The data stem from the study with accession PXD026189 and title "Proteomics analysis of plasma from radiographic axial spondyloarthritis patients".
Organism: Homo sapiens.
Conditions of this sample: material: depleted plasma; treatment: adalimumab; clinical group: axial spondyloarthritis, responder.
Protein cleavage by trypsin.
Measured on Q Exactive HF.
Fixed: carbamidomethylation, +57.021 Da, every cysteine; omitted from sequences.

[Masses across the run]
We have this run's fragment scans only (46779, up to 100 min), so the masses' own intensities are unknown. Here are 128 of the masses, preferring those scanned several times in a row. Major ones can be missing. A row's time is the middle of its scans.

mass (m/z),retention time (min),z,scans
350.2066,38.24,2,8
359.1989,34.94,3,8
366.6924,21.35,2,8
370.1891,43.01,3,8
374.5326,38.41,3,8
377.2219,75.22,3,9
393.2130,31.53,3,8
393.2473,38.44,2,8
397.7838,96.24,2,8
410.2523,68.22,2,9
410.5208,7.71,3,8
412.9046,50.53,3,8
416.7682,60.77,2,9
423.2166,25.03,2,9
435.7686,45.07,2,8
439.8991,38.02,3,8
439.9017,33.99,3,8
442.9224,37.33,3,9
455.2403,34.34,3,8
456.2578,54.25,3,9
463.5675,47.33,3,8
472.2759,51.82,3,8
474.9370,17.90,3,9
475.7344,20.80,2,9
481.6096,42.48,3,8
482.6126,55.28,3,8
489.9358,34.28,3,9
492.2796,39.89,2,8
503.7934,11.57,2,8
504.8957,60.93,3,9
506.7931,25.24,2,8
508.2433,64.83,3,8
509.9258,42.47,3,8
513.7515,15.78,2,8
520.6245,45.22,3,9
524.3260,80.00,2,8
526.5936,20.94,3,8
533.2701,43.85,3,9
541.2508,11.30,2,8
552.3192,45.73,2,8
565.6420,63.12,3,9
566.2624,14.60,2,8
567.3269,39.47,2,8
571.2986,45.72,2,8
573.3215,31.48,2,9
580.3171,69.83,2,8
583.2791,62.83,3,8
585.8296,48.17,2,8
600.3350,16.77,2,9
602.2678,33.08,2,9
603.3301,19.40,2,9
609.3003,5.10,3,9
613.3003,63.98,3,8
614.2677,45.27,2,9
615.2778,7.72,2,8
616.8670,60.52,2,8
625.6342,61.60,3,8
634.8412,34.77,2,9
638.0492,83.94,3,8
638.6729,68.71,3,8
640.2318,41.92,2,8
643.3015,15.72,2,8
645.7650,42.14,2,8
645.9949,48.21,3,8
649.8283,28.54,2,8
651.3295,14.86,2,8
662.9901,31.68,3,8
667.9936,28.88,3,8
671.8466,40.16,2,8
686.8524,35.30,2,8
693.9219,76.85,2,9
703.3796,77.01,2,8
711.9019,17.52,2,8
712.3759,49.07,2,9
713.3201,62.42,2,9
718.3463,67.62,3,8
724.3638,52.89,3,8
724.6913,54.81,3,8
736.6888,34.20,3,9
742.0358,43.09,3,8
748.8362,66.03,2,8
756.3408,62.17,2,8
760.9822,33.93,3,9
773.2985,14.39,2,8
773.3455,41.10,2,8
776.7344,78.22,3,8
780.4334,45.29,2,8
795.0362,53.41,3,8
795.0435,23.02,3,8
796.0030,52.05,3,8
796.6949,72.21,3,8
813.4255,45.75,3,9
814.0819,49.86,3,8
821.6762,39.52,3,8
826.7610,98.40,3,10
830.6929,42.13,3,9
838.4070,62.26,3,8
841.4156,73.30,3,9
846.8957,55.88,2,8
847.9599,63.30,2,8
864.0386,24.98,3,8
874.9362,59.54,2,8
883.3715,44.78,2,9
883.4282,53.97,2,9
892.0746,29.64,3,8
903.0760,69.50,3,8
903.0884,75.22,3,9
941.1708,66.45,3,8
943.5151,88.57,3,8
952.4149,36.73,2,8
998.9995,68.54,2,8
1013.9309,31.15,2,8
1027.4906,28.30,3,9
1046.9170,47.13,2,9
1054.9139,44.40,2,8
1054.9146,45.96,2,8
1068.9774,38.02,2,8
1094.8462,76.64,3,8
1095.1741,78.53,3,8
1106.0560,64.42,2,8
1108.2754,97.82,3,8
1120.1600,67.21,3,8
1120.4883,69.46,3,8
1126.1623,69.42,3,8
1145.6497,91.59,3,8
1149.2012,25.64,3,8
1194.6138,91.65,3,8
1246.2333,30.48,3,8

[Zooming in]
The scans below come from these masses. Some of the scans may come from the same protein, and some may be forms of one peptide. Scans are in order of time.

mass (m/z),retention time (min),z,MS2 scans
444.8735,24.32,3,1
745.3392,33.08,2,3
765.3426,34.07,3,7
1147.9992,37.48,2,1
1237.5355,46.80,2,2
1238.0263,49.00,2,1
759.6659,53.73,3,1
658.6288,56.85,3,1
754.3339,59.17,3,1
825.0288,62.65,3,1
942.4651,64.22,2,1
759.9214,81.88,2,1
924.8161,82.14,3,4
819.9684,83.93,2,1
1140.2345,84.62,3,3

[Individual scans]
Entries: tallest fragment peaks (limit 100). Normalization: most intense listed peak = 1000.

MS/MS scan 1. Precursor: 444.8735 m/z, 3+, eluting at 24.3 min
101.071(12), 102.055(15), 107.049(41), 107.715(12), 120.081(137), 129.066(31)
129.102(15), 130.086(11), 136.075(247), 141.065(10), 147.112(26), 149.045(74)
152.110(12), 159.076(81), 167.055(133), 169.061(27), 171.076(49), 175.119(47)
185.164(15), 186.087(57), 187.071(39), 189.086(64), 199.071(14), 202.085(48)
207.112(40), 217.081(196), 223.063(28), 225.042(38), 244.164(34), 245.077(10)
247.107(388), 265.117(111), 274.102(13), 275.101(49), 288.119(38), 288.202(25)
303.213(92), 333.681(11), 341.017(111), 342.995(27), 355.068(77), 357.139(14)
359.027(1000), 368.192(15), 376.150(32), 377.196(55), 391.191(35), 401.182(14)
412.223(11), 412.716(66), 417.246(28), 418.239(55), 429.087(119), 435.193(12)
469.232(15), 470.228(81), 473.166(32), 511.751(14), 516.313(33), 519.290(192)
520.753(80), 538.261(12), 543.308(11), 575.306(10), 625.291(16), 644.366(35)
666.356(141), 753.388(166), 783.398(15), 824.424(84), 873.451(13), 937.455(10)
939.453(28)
Call: EYTDASFTN(+0.98)RK (0.99)
Annotated peaks:
102.06,a1
120.08,F immonium
129.10,y1-H2O
130.09,y1-NH3
136.08,Y immonium
147.11,y1
152.11,y2++
265.12,a2
274.10,int DAS
275.10,b2-H2O
288.12,int TDA
303.21,y2
333.68,y5++
368.19,y6-H2O++
376.15,b3-H2O
377.20,y6++
412.72,y7++
418.24,y3
470.23,y8++
511.75,y9-H2O++
519.29,y4
520.75,y9++
666.36,y5
753.39,y6
824.42,y7
939.45,y8

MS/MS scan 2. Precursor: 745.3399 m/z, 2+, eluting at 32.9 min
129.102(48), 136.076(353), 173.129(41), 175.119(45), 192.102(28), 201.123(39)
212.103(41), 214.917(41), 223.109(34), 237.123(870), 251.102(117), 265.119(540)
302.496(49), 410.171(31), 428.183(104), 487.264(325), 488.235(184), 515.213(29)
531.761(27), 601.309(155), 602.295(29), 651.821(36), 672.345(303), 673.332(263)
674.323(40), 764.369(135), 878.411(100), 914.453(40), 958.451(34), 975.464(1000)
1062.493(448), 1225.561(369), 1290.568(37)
Call: TYYSPNYNPQSR (0.99)
Annotated peaks:
136.08,Y immonium
175.12,y1
212.10,int PN
223.11,int YS-CO
237.12,a2
251.10,int YS
265.12,b2
410.17,b3-H2O
428.18,b3
487.26,y4
488.24,y8++
515.21,b4
601.31,y5
764.37,y6
878.41,y7
975.46,y8
1062.49,y9
1225.56,y10

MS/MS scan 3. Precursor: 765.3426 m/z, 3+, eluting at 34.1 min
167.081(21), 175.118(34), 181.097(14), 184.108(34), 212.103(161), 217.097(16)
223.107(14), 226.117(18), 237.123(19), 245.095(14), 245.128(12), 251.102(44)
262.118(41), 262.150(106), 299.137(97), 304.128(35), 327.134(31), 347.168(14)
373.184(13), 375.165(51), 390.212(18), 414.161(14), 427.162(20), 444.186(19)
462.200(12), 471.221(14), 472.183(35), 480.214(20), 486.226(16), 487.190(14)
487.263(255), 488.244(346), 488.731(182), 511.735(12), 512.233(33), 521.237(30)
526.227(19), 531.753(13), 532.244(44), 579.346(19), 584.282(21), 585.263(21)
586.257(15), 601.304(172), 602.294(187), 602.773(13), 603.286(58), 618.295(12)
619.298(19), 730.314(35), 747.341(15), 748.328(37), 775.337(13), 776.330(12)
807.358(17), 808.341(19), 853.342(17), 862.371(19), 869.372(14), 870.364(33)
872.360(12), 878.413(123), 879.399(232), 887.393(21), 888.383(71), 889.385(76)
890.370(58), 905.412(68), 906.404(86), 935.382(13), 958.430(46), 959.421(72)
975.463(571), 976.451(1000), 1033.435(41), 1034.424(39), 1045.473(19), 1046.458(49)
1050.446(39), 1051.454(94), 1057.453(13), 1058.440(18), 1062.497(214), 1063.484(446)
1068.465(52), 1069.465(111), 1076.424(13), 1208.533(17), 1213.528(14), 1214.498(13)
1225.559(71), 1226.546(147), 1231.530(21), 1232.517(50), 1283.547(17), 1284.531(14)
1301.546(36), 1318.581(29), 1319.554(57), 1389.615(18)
Call: FNKNNEGTYYSPNYNPQ(+0.98)SR (0.85); or FNKNNEGTYYSPNYN(+0.98)PQSR (0.10)
Annotated peaks (top candidate):
175.12,y1
184.11,int PN-CO
212.10,int PN
223.11,int YS-CO
245.10,b2-NH3
245.13,y2-NH3
251.10,int YS
262.12,b2
262.15,y2
299.14,int SPN
327.13,int YY
373.18,b3-NH3
375.17,int PNY
390.21,b3
462.20,int YSPN
471.22,y4-NH3
480.21,y8-NH3++
488.24,y4
488.73,y8++
526.23,b9-NH3++
532.24,y9++
584.28,y5-H2O
585.26,y5-NH3
602.29,y5
618.30,b5
730.31,b6-NH3
747.34,b6
748.33,y6-NH3
862.37,y7-NH3
879.40,y7
887.39,b8-H2O
888.38,b8-NH3
889.39,b8-NH3 M+1
905.41,b8
958.43,y8-H2O
959.42,y8-NH3
976.45,y8
1045.47,y9-H2O
1046.46,y9-NH3
1050.45,b9-H2O
1051.45,b9-NH3
1063.48,y9
1068.47,b9
1208.53,y10-H2O
1213.53,b10-H2O
1214.50,b10-NH3
1226.55,y10
1231.53,b10
1301.55,b11-NH3
1318.58,b11
1389.62,y11

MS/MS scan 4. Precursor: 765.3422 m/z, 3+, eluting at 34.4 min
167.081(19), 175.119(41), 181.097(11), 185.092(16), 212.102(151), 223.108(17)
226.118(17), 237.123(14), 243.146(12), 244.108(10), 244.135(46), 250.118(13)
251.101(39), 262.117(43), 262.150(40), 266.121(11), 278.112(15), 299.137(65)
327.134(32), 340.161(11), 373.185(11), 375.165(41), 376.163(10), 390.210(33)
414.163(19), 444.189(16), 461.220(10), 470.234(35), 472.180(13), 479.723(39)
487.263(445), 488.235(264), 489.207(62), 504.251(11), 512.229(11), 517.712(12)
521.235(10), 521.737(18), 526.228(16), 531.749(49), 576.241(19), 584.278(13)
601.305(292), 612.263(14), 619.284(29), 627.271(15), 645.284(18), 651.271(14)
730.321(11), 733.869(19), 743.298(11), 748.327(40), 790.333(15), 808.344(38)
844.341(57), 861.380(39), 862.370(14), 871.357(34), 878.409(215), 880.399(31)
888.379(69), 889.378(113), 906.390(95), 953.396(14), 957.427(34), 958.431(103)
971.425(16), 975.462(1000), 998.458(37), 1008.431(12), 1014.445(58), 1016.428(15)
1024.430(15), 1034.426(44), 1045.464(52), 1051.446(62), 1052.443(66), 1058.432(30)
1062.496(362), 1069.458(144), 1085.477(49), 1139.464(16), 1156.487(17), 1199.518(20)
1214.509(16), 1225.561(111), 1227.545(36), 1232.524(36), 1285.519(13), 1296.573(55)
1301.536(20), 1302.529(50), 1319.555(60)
The same precursor as scan 3 and at about the same time. A modification may sit on another residue here, which would move the fragments between the two sites. The peaks in common include scan 3's b2, b3, y1 and y2.
Call: FNKNN(+0.98)EGTYYSPNYNPQSR (0.85); or FNKN(+0.98)NEGTYYSPNYNPQSR (0.15)
Annotated peaks (top candidate):
167.08,int SP-H2O
175.12,y1
185.09,int SP
212.10,int PN
223.11,int YS-CO
226.12,int PQ
243.15,int NK
244.11,b2-H2O
244.14,y4++
250.12,int NY-CO
251.10,int YS
262.12,b2
262.15,y2
278.11,int NY
299.14,int SPN
327.13,int YY
340.16,int NPQ
373.19,b3-NH3
375.17,int PNY
390.21,b3
414.16,int YYS
470.23,y4-NH3
479.72,y8-NH3++
487.26,y4
488.24,y8++
489.21,int PNYN
504.25,b4
526.23,b9-H2O++
531.75,y9++
584.28,y5-NH3
601.31,y5
619.28,b5
651.27,b11-H2O++
730.32,b6-H2O
748.33,b6
861.38,y7-NH3
878.41,y7
888.38,b8-H2O
889.38,b8-NH3
906.39,b8
958.43,y8-NH3
975.46,y8
1008.43,b17-NH3++
1045.46,y9-NH3
1051.45,b9-H2O
1052.44,b9-NH3
1062.50,y9
1069.46,b9
1214.51,b10-H2O
1225.56,y10
1232.52,b10
1301.54,b11-H2O
1302.53,b11-NH3
1319.56,b11

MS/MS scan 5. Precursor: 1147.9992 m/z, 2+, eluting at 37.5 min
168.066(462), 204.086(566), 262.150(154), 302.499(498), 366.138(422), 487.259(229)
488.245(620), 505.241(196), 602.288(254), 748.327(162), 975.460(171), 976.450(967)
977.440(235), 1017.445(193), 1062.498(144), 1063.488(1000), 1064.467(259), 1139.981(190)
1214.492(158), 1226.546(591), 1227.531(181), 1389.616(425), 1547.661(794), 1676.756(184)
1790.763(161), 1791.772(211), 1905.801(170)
Compared with scan 3, this peptide measures about 0.98 Da heavier. Shared peaks include scan 3's y2, y4, y5, y8, y9, y10 and y11. Moved by the same mass: scan 3's b6 to 748.33.
Call: FNKN(+0.98)NEGTYYSPNYNPQ(+0.98)SR (0.95)
Annotated peaks:
262.15,y2
488.25,y4
505.24,b4
602.29,y5
748.33,b6
976.45,y8
1017.45,b17++
1063.49,y9
1214.49,b10-H2O
1226.55,y10
1389.62,y11
1547.66,y13
1790.76,y15
1791.77,y15 M+1
1905.80,y16

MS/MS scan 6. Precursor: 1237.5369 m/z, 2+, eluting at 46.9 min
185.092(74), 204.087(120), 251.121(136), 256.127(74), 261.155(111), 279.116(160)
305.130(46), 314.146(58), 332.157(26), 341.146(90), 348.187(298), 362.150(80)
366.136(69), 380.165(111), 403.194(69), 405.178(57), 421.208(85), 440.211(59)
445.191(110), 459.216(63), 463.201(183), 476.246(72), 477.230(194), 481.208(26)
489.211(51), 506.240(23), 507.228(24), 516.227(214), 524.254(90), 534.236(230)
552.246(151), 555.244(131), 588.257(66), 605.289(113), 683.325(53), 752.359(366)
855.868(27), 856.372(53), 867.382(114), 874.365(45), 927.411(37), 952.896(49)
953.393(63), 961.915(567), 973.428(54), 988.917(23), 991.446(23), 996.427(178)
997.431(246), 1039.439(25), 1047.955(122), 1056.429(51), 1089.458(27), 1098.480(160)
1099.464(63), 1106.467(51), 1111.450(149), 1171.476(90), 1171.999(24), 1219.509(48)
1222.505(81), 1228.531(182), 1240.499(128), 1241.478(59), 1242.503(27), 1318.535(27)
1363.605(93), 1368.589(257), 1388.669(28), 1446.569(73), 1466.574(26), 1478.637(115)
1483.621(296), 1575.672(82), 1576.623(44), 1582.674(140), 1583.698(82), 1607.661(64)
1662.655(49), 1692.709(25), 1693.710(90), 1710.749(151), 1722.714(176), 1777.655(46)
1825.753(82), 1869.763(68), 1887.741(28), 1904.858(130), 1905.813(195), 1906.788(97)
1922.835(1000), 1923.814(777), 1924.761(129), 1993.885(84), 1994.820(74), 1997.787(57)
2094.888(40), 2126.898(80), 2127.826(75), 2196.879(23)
Call: MFTTAPDQVDKEDEDFQESNK (0.99)
Annotated peaks:
251.12,a2
261.16,y2
279.12,b2
341.15,int PDQ
348.19,y3
362.15,b3-H2O
380.17,b3
405.18,int FQE
421.21,int FTTA
440.21,int PDQV
459.22,y4-H2O
463.20,b4-H2O
477.23,y4
481.21,b4
524.25,a5
534.24,b5-H2O
552.25,b5
555.24,int PDQVD
588.26,y5-NH3
605.29,y5
752.36,y6
855.87,y14++
856.37,y14++ M+1
867.38,y7
874.37,b8-H2O
952.90,y16-H2O++
953.39,y16-NH3++
961.92,y16++
973.43,b9-H2O
988.92,y17-NH3++
991.45,b9
996.43,y8
997.43,y17++
1039.44,y18-NH3++
1047.96,y18++
1089.46,b10-NH3
1098.48,y19++
1106.47,b10
1111.45,y9
1172.00,y20++
1222.51,y10-H2O
1228.53,precursor-H2O++
1240.50,y10
1363.61,b12
1368.59,y11
1466.57,y12-NH3
1478.64,b13
1483.62,y12
1582.67,y13
1607.66,b14
1692.71,y14-H2O
1693.71,y14-NH3
1710.75,y14
1722.71,b15
1825.75,y15
1869.76,b16
1905.81,y16-NH3
1922.84,y16
1993.89,y17
2094.89,y18
2126.90,b18
2196.88,b19-NH3

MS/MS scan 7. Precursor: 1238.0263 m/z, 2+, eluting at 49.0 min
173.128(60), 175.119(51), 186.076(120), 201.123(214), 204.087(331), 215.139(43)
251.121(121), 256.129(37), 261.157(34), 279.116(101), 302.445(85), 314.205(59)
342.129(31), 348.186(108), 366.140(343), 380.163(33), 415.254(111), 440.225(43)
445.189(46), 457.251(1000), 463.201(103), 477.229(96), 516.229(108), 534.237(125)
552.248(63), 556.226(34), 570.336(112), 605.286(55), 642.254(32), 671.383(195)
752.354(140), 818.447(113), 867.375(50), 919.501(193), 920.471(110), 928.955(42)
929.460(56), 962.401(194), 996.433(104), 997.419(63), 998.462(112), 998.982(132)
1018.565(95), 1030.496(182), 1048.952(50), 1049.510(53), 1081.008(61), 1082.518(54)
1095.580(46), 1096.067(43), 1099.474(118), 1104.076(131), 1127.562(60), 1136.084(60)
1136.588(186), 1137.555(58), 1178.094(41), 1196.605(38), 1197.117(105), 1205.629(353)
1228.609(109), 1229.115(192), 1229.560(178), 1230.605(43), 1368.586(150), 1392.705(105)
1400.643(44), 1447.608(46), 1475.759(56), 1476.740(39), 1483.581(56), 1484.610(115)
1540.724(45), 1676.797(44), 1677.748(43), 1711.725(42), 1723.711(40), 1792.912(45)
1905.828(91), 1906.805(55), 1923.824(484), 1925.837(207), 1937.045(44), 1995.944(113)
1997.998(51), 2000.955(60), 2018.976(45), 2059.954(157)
Relative to scan 6, the neutral mass is about 0.98 Da heavier. Shared peaks include that scan's y2, y3, y4, y5, y6, y7, y8 and y11. Moved by the same mass, divided by the ion's charge: scan 6's b15 to 1723.71, y14 to 1711.73, y16 to 1923.82, y16++ to 962.40.
Call: MFTTAPDQ(+0.98)VDKEDEDFQESNK (0.85)
Annotated peaks:
251.12,a2
261.16,y2
279.12,b2
342.13,int PDQ(+0.98)
348.19,y3
380.16,b3
463.20,b4-H2O
477.23,y4
534.24,b5-H2O
552.25,b5
556.23,int PDQ(+0.98)VD
605.29,y5
752.35,y6
867.38,y7
962.40,y16++
996.43,y8
1368.59,y11
1711.73,y14
1723.71,b15
1906.81,y16-NH3
1923.82,y16

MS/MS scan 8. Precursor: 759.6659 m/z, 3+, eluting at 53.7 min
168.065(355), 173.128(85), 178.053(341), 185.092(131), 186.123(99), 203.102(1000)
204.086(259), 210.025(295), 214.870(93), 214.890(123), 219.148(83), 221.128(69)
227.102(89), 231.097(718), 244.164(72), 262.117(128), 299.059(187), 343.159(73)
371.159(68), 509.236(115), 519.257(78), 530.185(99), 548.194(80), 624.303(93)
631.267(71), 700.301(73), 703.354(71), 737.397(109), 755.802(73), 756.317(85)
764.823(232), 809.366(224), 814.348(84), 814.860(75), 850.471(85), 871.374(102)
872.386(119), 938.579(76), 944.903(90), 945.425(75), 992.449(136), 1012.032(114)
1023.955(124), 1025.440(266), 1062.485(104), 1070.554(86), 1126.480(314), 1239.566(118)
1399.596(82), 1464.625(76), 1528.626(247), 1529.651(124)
Call: TEGTFNVECLTTDHYTGGM(+15.99)K (0.99)
Annotated peaks:
203.10,a2
231.10,b2
262.12,int FN
343.16,int NVE
371.16,b4-H2O
509.24,y5
700.30,y12++
756.32,y13-NH3++
764.82,y13++
809.37,y7
814.35,y14++
871.37,y15++
944.90,y16++
1023.96,y18++
1025.44,y9
1062.49,y10-CH4SO
1126.48,y10
1239.57,y11
1399.60,y12
1528.63,y13

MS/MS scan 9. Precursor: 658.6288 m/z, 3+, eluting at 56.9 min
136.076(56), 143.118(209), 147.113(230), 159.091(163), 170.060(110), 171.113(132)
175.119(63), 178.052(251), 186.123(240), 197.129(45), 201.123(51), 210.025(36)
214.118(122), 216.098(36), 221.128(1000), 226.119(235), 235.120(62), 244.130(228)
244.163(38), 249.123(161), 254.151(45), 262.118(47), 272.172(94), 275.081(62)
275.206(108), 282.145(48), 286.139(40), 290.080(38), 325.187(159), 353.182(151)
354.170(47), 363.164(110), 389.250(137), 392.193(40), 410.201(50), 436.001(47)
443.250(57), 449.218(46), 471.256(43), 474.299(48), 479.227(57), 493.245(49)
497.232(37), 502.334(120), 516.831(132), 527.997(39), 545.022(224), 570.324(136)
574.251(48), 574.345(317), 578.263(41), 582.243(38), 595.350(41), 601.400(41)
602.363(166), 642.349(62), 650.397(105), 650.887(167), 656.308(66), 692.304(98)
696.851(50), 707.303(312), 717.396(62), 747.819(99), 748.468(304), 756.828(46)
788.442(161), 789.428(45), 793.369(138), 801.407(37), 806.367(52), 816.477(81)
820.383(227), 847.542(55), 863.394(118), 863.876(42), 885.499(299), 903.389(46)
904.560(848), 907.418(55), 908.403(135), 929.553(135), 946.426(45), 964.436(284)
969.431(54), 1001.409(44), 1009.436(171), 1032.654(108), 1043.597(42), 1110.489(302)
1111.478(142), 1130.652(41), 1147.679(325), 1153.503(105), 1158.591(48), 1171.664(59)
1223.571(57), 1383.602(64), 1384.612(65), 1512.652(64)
Call: TFNVECLTTDHYTGGMK (0.99)
Annotated peaks:
136.08,Y immonium
147.11,y1
216.10,int TGG
221.13,a2
249.12,b2
363.16,b3
392.19,y4
493.25,y5
574.25,b5-NH3
656.31,y6
692.30,y12++
747.82,y13-H2O++
756.83,y13++
793.37,y7
806.37,y14++
863.39,y15++
908.40,y8
1009.44,y9
1110.49,y10
1223.57,y11
1383.60,y12
1384.61,y12 M+1
1512.65,y13

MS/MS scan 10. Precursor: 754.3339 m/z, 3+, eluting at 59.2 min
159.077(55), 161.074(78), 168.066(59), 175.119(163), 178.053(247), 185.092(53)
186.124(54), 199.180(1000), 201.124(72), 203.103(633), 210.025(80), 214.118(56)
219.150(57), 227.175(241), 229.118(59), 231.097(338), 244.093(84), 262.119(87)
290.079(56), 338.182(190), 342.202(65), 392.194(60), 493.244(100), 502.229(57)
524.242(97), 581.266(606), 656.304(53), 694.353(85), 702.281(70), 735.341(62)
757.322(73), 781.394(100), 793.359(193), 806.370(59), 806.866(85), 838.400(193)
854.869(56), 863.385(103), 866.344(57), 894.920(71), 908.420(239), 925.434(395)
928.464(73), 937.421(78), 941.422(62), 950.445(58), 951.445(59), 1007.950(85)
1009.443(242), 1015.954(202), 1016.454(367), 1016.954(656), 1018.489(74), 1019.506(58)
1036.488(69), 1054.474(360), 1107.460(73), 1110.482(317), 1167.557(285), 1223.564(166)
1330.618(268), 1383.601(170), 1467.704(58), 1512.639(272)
Relative to scan 8, the neutral mass is about 16.00 Da lighter. Recurring here: that scan's b2. Shifted by that mass: scan 8's y5 to 493.24, y7 to 793.36, y9 to 1009.44, y10 to 1110.48, y11 to 1223.56.
Call: TEGTFNVECLTTDHYTGGMK (0.99)
Annotated peaks:
203.10,a2
231.10,b2
392.19,y4
493.24,y5
502.23,int VECL
656.30,y6
793.36,y7
806.37,y14++
806.87,y14++ M+1
854.87,y15-NH3++
863.39,y15++
1009.44,y9
1015.95,y18++
1016.45,y18++ M+1
1016.95,y18++ M+2
1110.48,y10
1223.56,y11
1383.60,y12
1512.64,y13

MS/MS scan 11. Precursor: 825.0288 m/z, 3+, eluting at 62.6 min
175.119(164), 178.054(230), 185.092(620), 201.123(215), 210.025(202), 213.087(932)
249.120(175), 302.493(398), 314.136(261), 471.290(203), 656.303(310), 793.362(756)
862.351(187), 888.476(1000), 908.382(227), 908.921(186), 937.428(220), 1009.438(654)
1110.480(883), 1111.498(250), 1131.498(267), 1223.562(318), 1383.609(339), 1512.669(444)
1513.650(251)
Relative to scan 10, this peptide measures about 212.08 Da heavier. Shared peaks include that scan's y6, y7, y9, y10, y11, y12 and y13.
Call: PDTEGTFNVECLTTDHYTGGMK (0.99)
Annotated peaks:
185.09,a2
213.09,b2
249.12,int TF
314.14,b3
656.30,y6
793.36,y7
862.35,b8
908.38,y8
1009.44,y9
1110.48,y10
1223.56,y11
1383.61,y12
1512.67,y13

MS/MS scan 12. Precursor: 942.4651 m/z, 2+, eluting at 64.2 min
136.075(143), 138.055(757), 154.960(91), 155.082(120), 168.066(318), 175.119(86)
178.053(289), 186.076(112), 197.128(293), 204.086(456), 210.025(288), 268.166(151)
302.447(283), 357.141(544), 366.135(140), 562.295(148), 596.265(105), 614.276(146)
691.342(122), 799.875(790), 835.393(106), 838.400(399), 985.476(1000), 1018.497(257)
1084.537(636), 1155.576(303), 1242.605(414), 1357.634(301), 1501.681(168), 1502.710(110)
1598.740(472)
Call: LTAPGSDSAVFFEQGTTR (0.99)
Annotated peaks:
155.08,int PG
175.12,y1
197.13,b2-H2O
268.17,b3-H2O
357.14,int PGSD
562.30,y5
691.34,y6
799.88,y15++
835.39,y16++
838.40,y7
985.48,y8
1084.54,y9
1155.58,y10
1242.61,y11
1357.63,y12
1501.68,y14
1598.74,y15

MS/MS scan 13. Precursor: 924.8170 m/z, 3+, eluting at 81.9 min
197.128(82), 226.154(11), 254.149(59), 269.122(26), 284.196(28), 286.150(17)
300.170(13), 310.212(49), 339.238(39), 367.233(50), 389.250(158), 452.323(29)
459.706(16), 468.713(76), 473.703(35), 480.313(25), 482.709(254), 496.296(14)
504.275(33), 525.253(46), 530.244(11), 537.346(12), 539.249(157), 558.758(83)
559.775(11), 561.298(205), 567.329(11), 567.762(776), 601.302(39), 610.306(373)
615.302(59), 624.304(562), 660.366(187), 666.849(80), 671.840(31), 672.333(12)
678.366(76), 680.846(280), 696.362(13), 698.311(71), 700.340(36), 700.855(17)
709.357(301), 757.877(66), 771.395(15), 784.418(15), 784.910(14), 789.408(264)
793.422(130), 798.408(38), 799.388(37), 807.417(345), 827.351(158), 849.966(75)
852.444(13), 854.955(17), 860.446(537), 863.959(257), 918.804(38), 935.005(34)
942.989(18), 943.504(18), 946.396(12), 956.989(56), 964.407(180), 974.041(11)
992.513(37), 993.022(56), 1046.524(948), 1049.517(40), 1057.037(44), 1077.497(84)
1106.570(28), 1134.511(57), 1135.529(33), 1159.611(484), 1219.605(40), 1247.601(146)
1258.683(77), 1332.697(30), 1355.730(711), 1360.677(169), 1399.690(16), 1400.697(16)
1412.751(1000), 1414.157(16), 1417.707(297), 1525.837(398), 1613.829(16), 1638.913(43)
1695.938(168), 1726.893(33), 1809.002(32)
Call: ERGPEEEHLGILGPVIWAEVGDTIR (0.99)
Annotated peaks:
197.13,int PV
254.15,int GPV
269.12,b2-NH3
284.20,int LGI
286.15,b2
300.17,int IW
310.21,int PVI
367.23,int LGPV
389.25,y3
473.70,b8-H2O++
482.71,b8++
504.28,y4
530.24,b9-H2O++
539.25,b9++
558.76,b10-H2O++
561.30,y5
567.33,int PVIWA
567.76,b10++
615.30,b11-H2O++
624.30,b11++
660.37,y6
671.84,b12-H2O++
672.33,b12-NH3++
678.37,y12++
680.85,b12++
698.31,b6
709.36,b13++
757.88,b14++
771.40,y7-H2O
789.41,y7
798.41,b15-H2O++
807.42,b15++
827.35,b7
854.96,b16-H2O++
860.45,y8
863.96,b16++
918.80,precursor-H2O+++
946.40,b8-H2O
956.99,b17++
964.41,b8
992.51,b18++
993.02,b18++ M+1
1046.52,y9
1057.04,b19++
1077.50,b9
1106.57,b20++
1134.51,b10
1159.61,y10
1219.61,a11
1247.60,b11
1258.68,y11
1355.73,y12
1360.68,b12
1399.69,b13-H2O
1400.70,b13-H2O M+1
1412.75,y13
1417.71,b13
1525.84,y14
1613.83,b15
1638.91,y15
1695.94,y16
1726.89,b16

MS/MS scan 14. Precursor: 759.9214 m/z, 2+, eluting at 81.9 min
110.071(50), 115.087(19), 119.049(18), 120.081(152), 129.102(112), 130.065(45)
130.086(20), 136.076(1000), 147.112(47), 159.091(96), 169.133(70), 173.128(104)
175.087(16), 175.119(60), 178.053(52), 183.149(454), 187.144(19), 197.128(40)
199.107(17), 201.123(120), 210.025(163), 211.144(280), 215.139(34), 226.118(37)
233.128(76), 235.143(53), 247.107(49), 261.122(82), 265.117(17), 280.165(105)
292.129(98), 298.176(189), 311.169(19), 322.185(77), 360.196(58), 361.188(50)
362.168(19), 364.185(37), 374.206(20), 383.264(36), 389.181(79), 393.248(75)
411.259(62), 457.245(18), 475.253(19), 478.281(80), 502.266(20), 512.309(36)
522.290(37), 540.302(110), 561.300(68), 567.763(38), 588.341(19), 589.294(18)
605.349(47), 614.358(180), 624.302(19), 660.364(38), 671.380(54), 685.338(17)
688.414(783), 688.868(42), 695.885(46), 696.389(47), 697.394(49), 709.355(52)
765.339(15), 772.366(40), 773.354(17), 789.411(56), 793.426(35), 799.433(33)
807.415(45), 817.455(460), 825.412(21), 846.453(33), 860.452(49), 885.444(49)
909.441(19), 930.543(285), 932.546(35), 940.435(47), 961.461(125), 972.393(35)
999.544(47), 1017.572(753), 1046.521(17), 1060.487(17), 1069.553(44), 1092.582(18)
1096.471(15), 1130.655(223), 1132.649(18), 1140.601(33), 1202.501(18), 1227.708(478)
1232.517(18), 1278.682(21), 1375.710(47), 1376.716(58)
Call: GAYPLSIEPIGVRF (0.99)
Annotated peaks:
120.08,F immonium
136.08,Y immonium
173.13,int LS-CO
183.15,int PL-CO
201.12,int LS
211.14,int PL
233.13,int YP-CO
261.12,int YP
280.17,int PLS-H2O
292.13,b3
298.18,int PLS
322.19,y2
361.19,a4
374.21,int YPL
389.18,b4
411.26,int PLSI
478.28,y4
502.27,b5
540.30,int PLSIE
561.30,a6
589.29,b6
605.35,y11-H2O++
614.36,y11++
671.38,y6-NH3
688.41,y6
695.89,y12++
696.39,y12++ M+1
817.46,y7
930.54,y8
1017.57,y9
1130.66,y10
1227.71,y11

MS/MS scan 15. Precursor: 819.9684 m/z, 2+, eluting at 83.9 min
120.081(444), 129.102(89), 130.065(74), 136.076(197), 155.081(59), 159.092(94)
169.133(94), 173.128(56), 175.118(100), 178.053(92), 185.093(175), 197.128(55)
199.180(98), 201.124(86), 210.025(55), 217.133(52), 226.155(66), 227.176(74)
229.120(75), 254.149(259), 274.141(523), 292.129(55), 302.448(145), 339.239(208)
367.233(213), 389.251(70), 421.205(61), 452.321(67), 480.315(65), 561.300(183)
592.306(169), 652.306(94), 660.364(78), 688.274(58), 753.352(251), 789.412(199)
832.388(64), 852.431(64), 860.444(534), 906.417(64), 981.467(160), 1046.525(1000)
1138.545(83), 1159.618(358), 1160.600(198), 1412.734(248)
Relative to scan 13, the neutral mass is about 1133.51 Da lighter. Shared peaks include scan 13's y3, y5, y6, y7, y8, y9, y10 and y13. Moved by the same mass: that scan's b12 to 227.18 (b2 here), b15 to 480.32 (b5 here).
Call: ILGPVIWAEVGDTIR (0.99)
Annotated peaks:
155.08,int GP
159.09,W immonium
169.13,int PV-CO
175.12,y1
197.13,int PV
199.18,a2
201.12,int EV-CO
227.18,b2
229.12,int EV
254.15,int GPV
367.23,int LGPV
389.25,y3
452.32,a5
480.32,b5
561.30,y5
660.36,y6
789.41,y7
860.44,y8
1046.53,y9
1159.62,y10
1412.73,y13

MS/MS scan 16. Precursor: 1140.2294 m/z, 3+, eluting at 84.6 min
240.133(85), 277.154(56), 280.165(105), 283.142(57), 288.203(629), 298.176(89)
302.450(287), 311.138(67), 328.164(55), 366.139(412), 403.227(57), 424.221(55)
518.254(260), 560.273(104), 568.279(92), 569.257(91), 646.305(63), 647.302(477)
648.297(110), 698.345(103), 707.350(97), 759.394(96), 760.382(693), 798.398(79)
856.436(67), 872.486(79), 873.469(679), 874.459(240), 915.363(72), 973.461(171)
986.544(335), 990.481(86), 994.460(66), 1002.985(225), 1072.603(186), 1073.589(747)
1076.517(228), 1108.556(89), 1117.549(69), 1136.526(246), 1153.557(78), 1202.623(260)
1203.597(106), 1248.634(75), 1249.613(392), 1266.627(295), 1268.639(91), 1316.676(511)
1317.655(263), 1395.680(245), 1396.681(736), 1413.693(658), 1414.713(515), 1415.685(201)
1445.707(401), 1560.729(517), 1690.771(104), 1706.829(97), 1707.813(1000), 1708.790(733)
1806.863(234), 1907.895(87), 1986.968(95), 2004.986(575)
Call: QKDVDKEFYLFPTVFDENESLLLEDN(+0.98)IR via the M+1 peak (0.90)
Annotated peaks:
240.13,b2-NH3
277.15,int YL
280.17,int PTV-H2O
283.14,int FY-CO
288.20,y2
298.18,int PTV
311.14,int FY
403.23,y3
424.22,int FYL
518.25,y4
560.27,int PTVFD
568.28,b5-H2O
569.26,b5-NH3
647.30,y5
698.35,b11-H2O++
707.35,b11++
760.38,y6
856.44,y7-NH3
873.47,y7
973.46,b8-NH3
986.54,y8
990.48,b8
994.46,y17-NH3++
1002.99,y17++
1073.59,y9
1076.52,y18++
1136.53,b9-NH3
1153.56,b9
1202.62,y10
1248.63,b10-H2O
1249.61,b10-NH3
1266.63,b10
1316.68,y11
1395.68,b11-H2O
1396.68,b11-NH3
1413.69,b11
1445.71,y12
1560.73,y13
1690.77,y14-NH3
1707.81,y14
1806.86,y15
1907.90,y16
1986.97,y17-H2O
2004.99,y17

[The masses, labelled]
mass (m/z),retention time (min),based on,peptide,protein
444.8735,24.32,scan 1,EYTDASFTN(+0.98)RK,CP
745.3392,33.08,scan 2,TYYSPNYNPQSR,CP
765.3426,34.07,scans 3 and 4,FNKNNEGTYYSPNYNPQ(+0.98)SR (site uncertain),CP
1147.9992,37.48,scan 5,FNKN(+0.98)NEGTYYSPNYNPQ(+0.98)SR,CP
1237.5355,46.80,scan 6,MFTTAPDQVDKEDEDFQESNK,CP
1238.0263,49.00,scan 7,MFTTAPDQ(+0.98)VDKEDEDFQESNK,CP
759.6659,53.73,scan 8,TEGTFNVECLTTDHYTGGM(+15.99)K,CP
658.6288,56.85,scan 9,TFNVECLTTDHYTGGMK,CP
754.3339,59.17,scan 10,TEGTFNVECLTTDHYTGGMK,CP
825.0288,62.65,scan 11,PDTEGTFNVECLTTDHYTGGMK,CP
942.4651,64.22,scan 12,LTAPGSDSAVFFEQGTTR,CP
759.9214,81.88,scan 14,GAYPLSIEPIGVRF,CP
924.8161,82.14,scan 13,ERGPEEEHLGILGPVIWAEVGDTIR,CP
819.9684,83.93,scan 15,ILGPVIWAEVGDTIR,CP
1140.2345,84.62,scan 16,QKDVDKEFYLFPTVFDENESLLLEDN(+0.98)IR via the M+1 peak,CP

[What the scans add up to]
- Scans 1, 2, 3, 4, 5, 6, 7, 8, 9, 10, 11, 12, 13, 14, 15 and 16: 12 peptides of Ceruloplasmin (CP, P00450). These scans cover residues 398-415, 427-462, 469-500, 571-619 and 689-710 of its 1065 residues.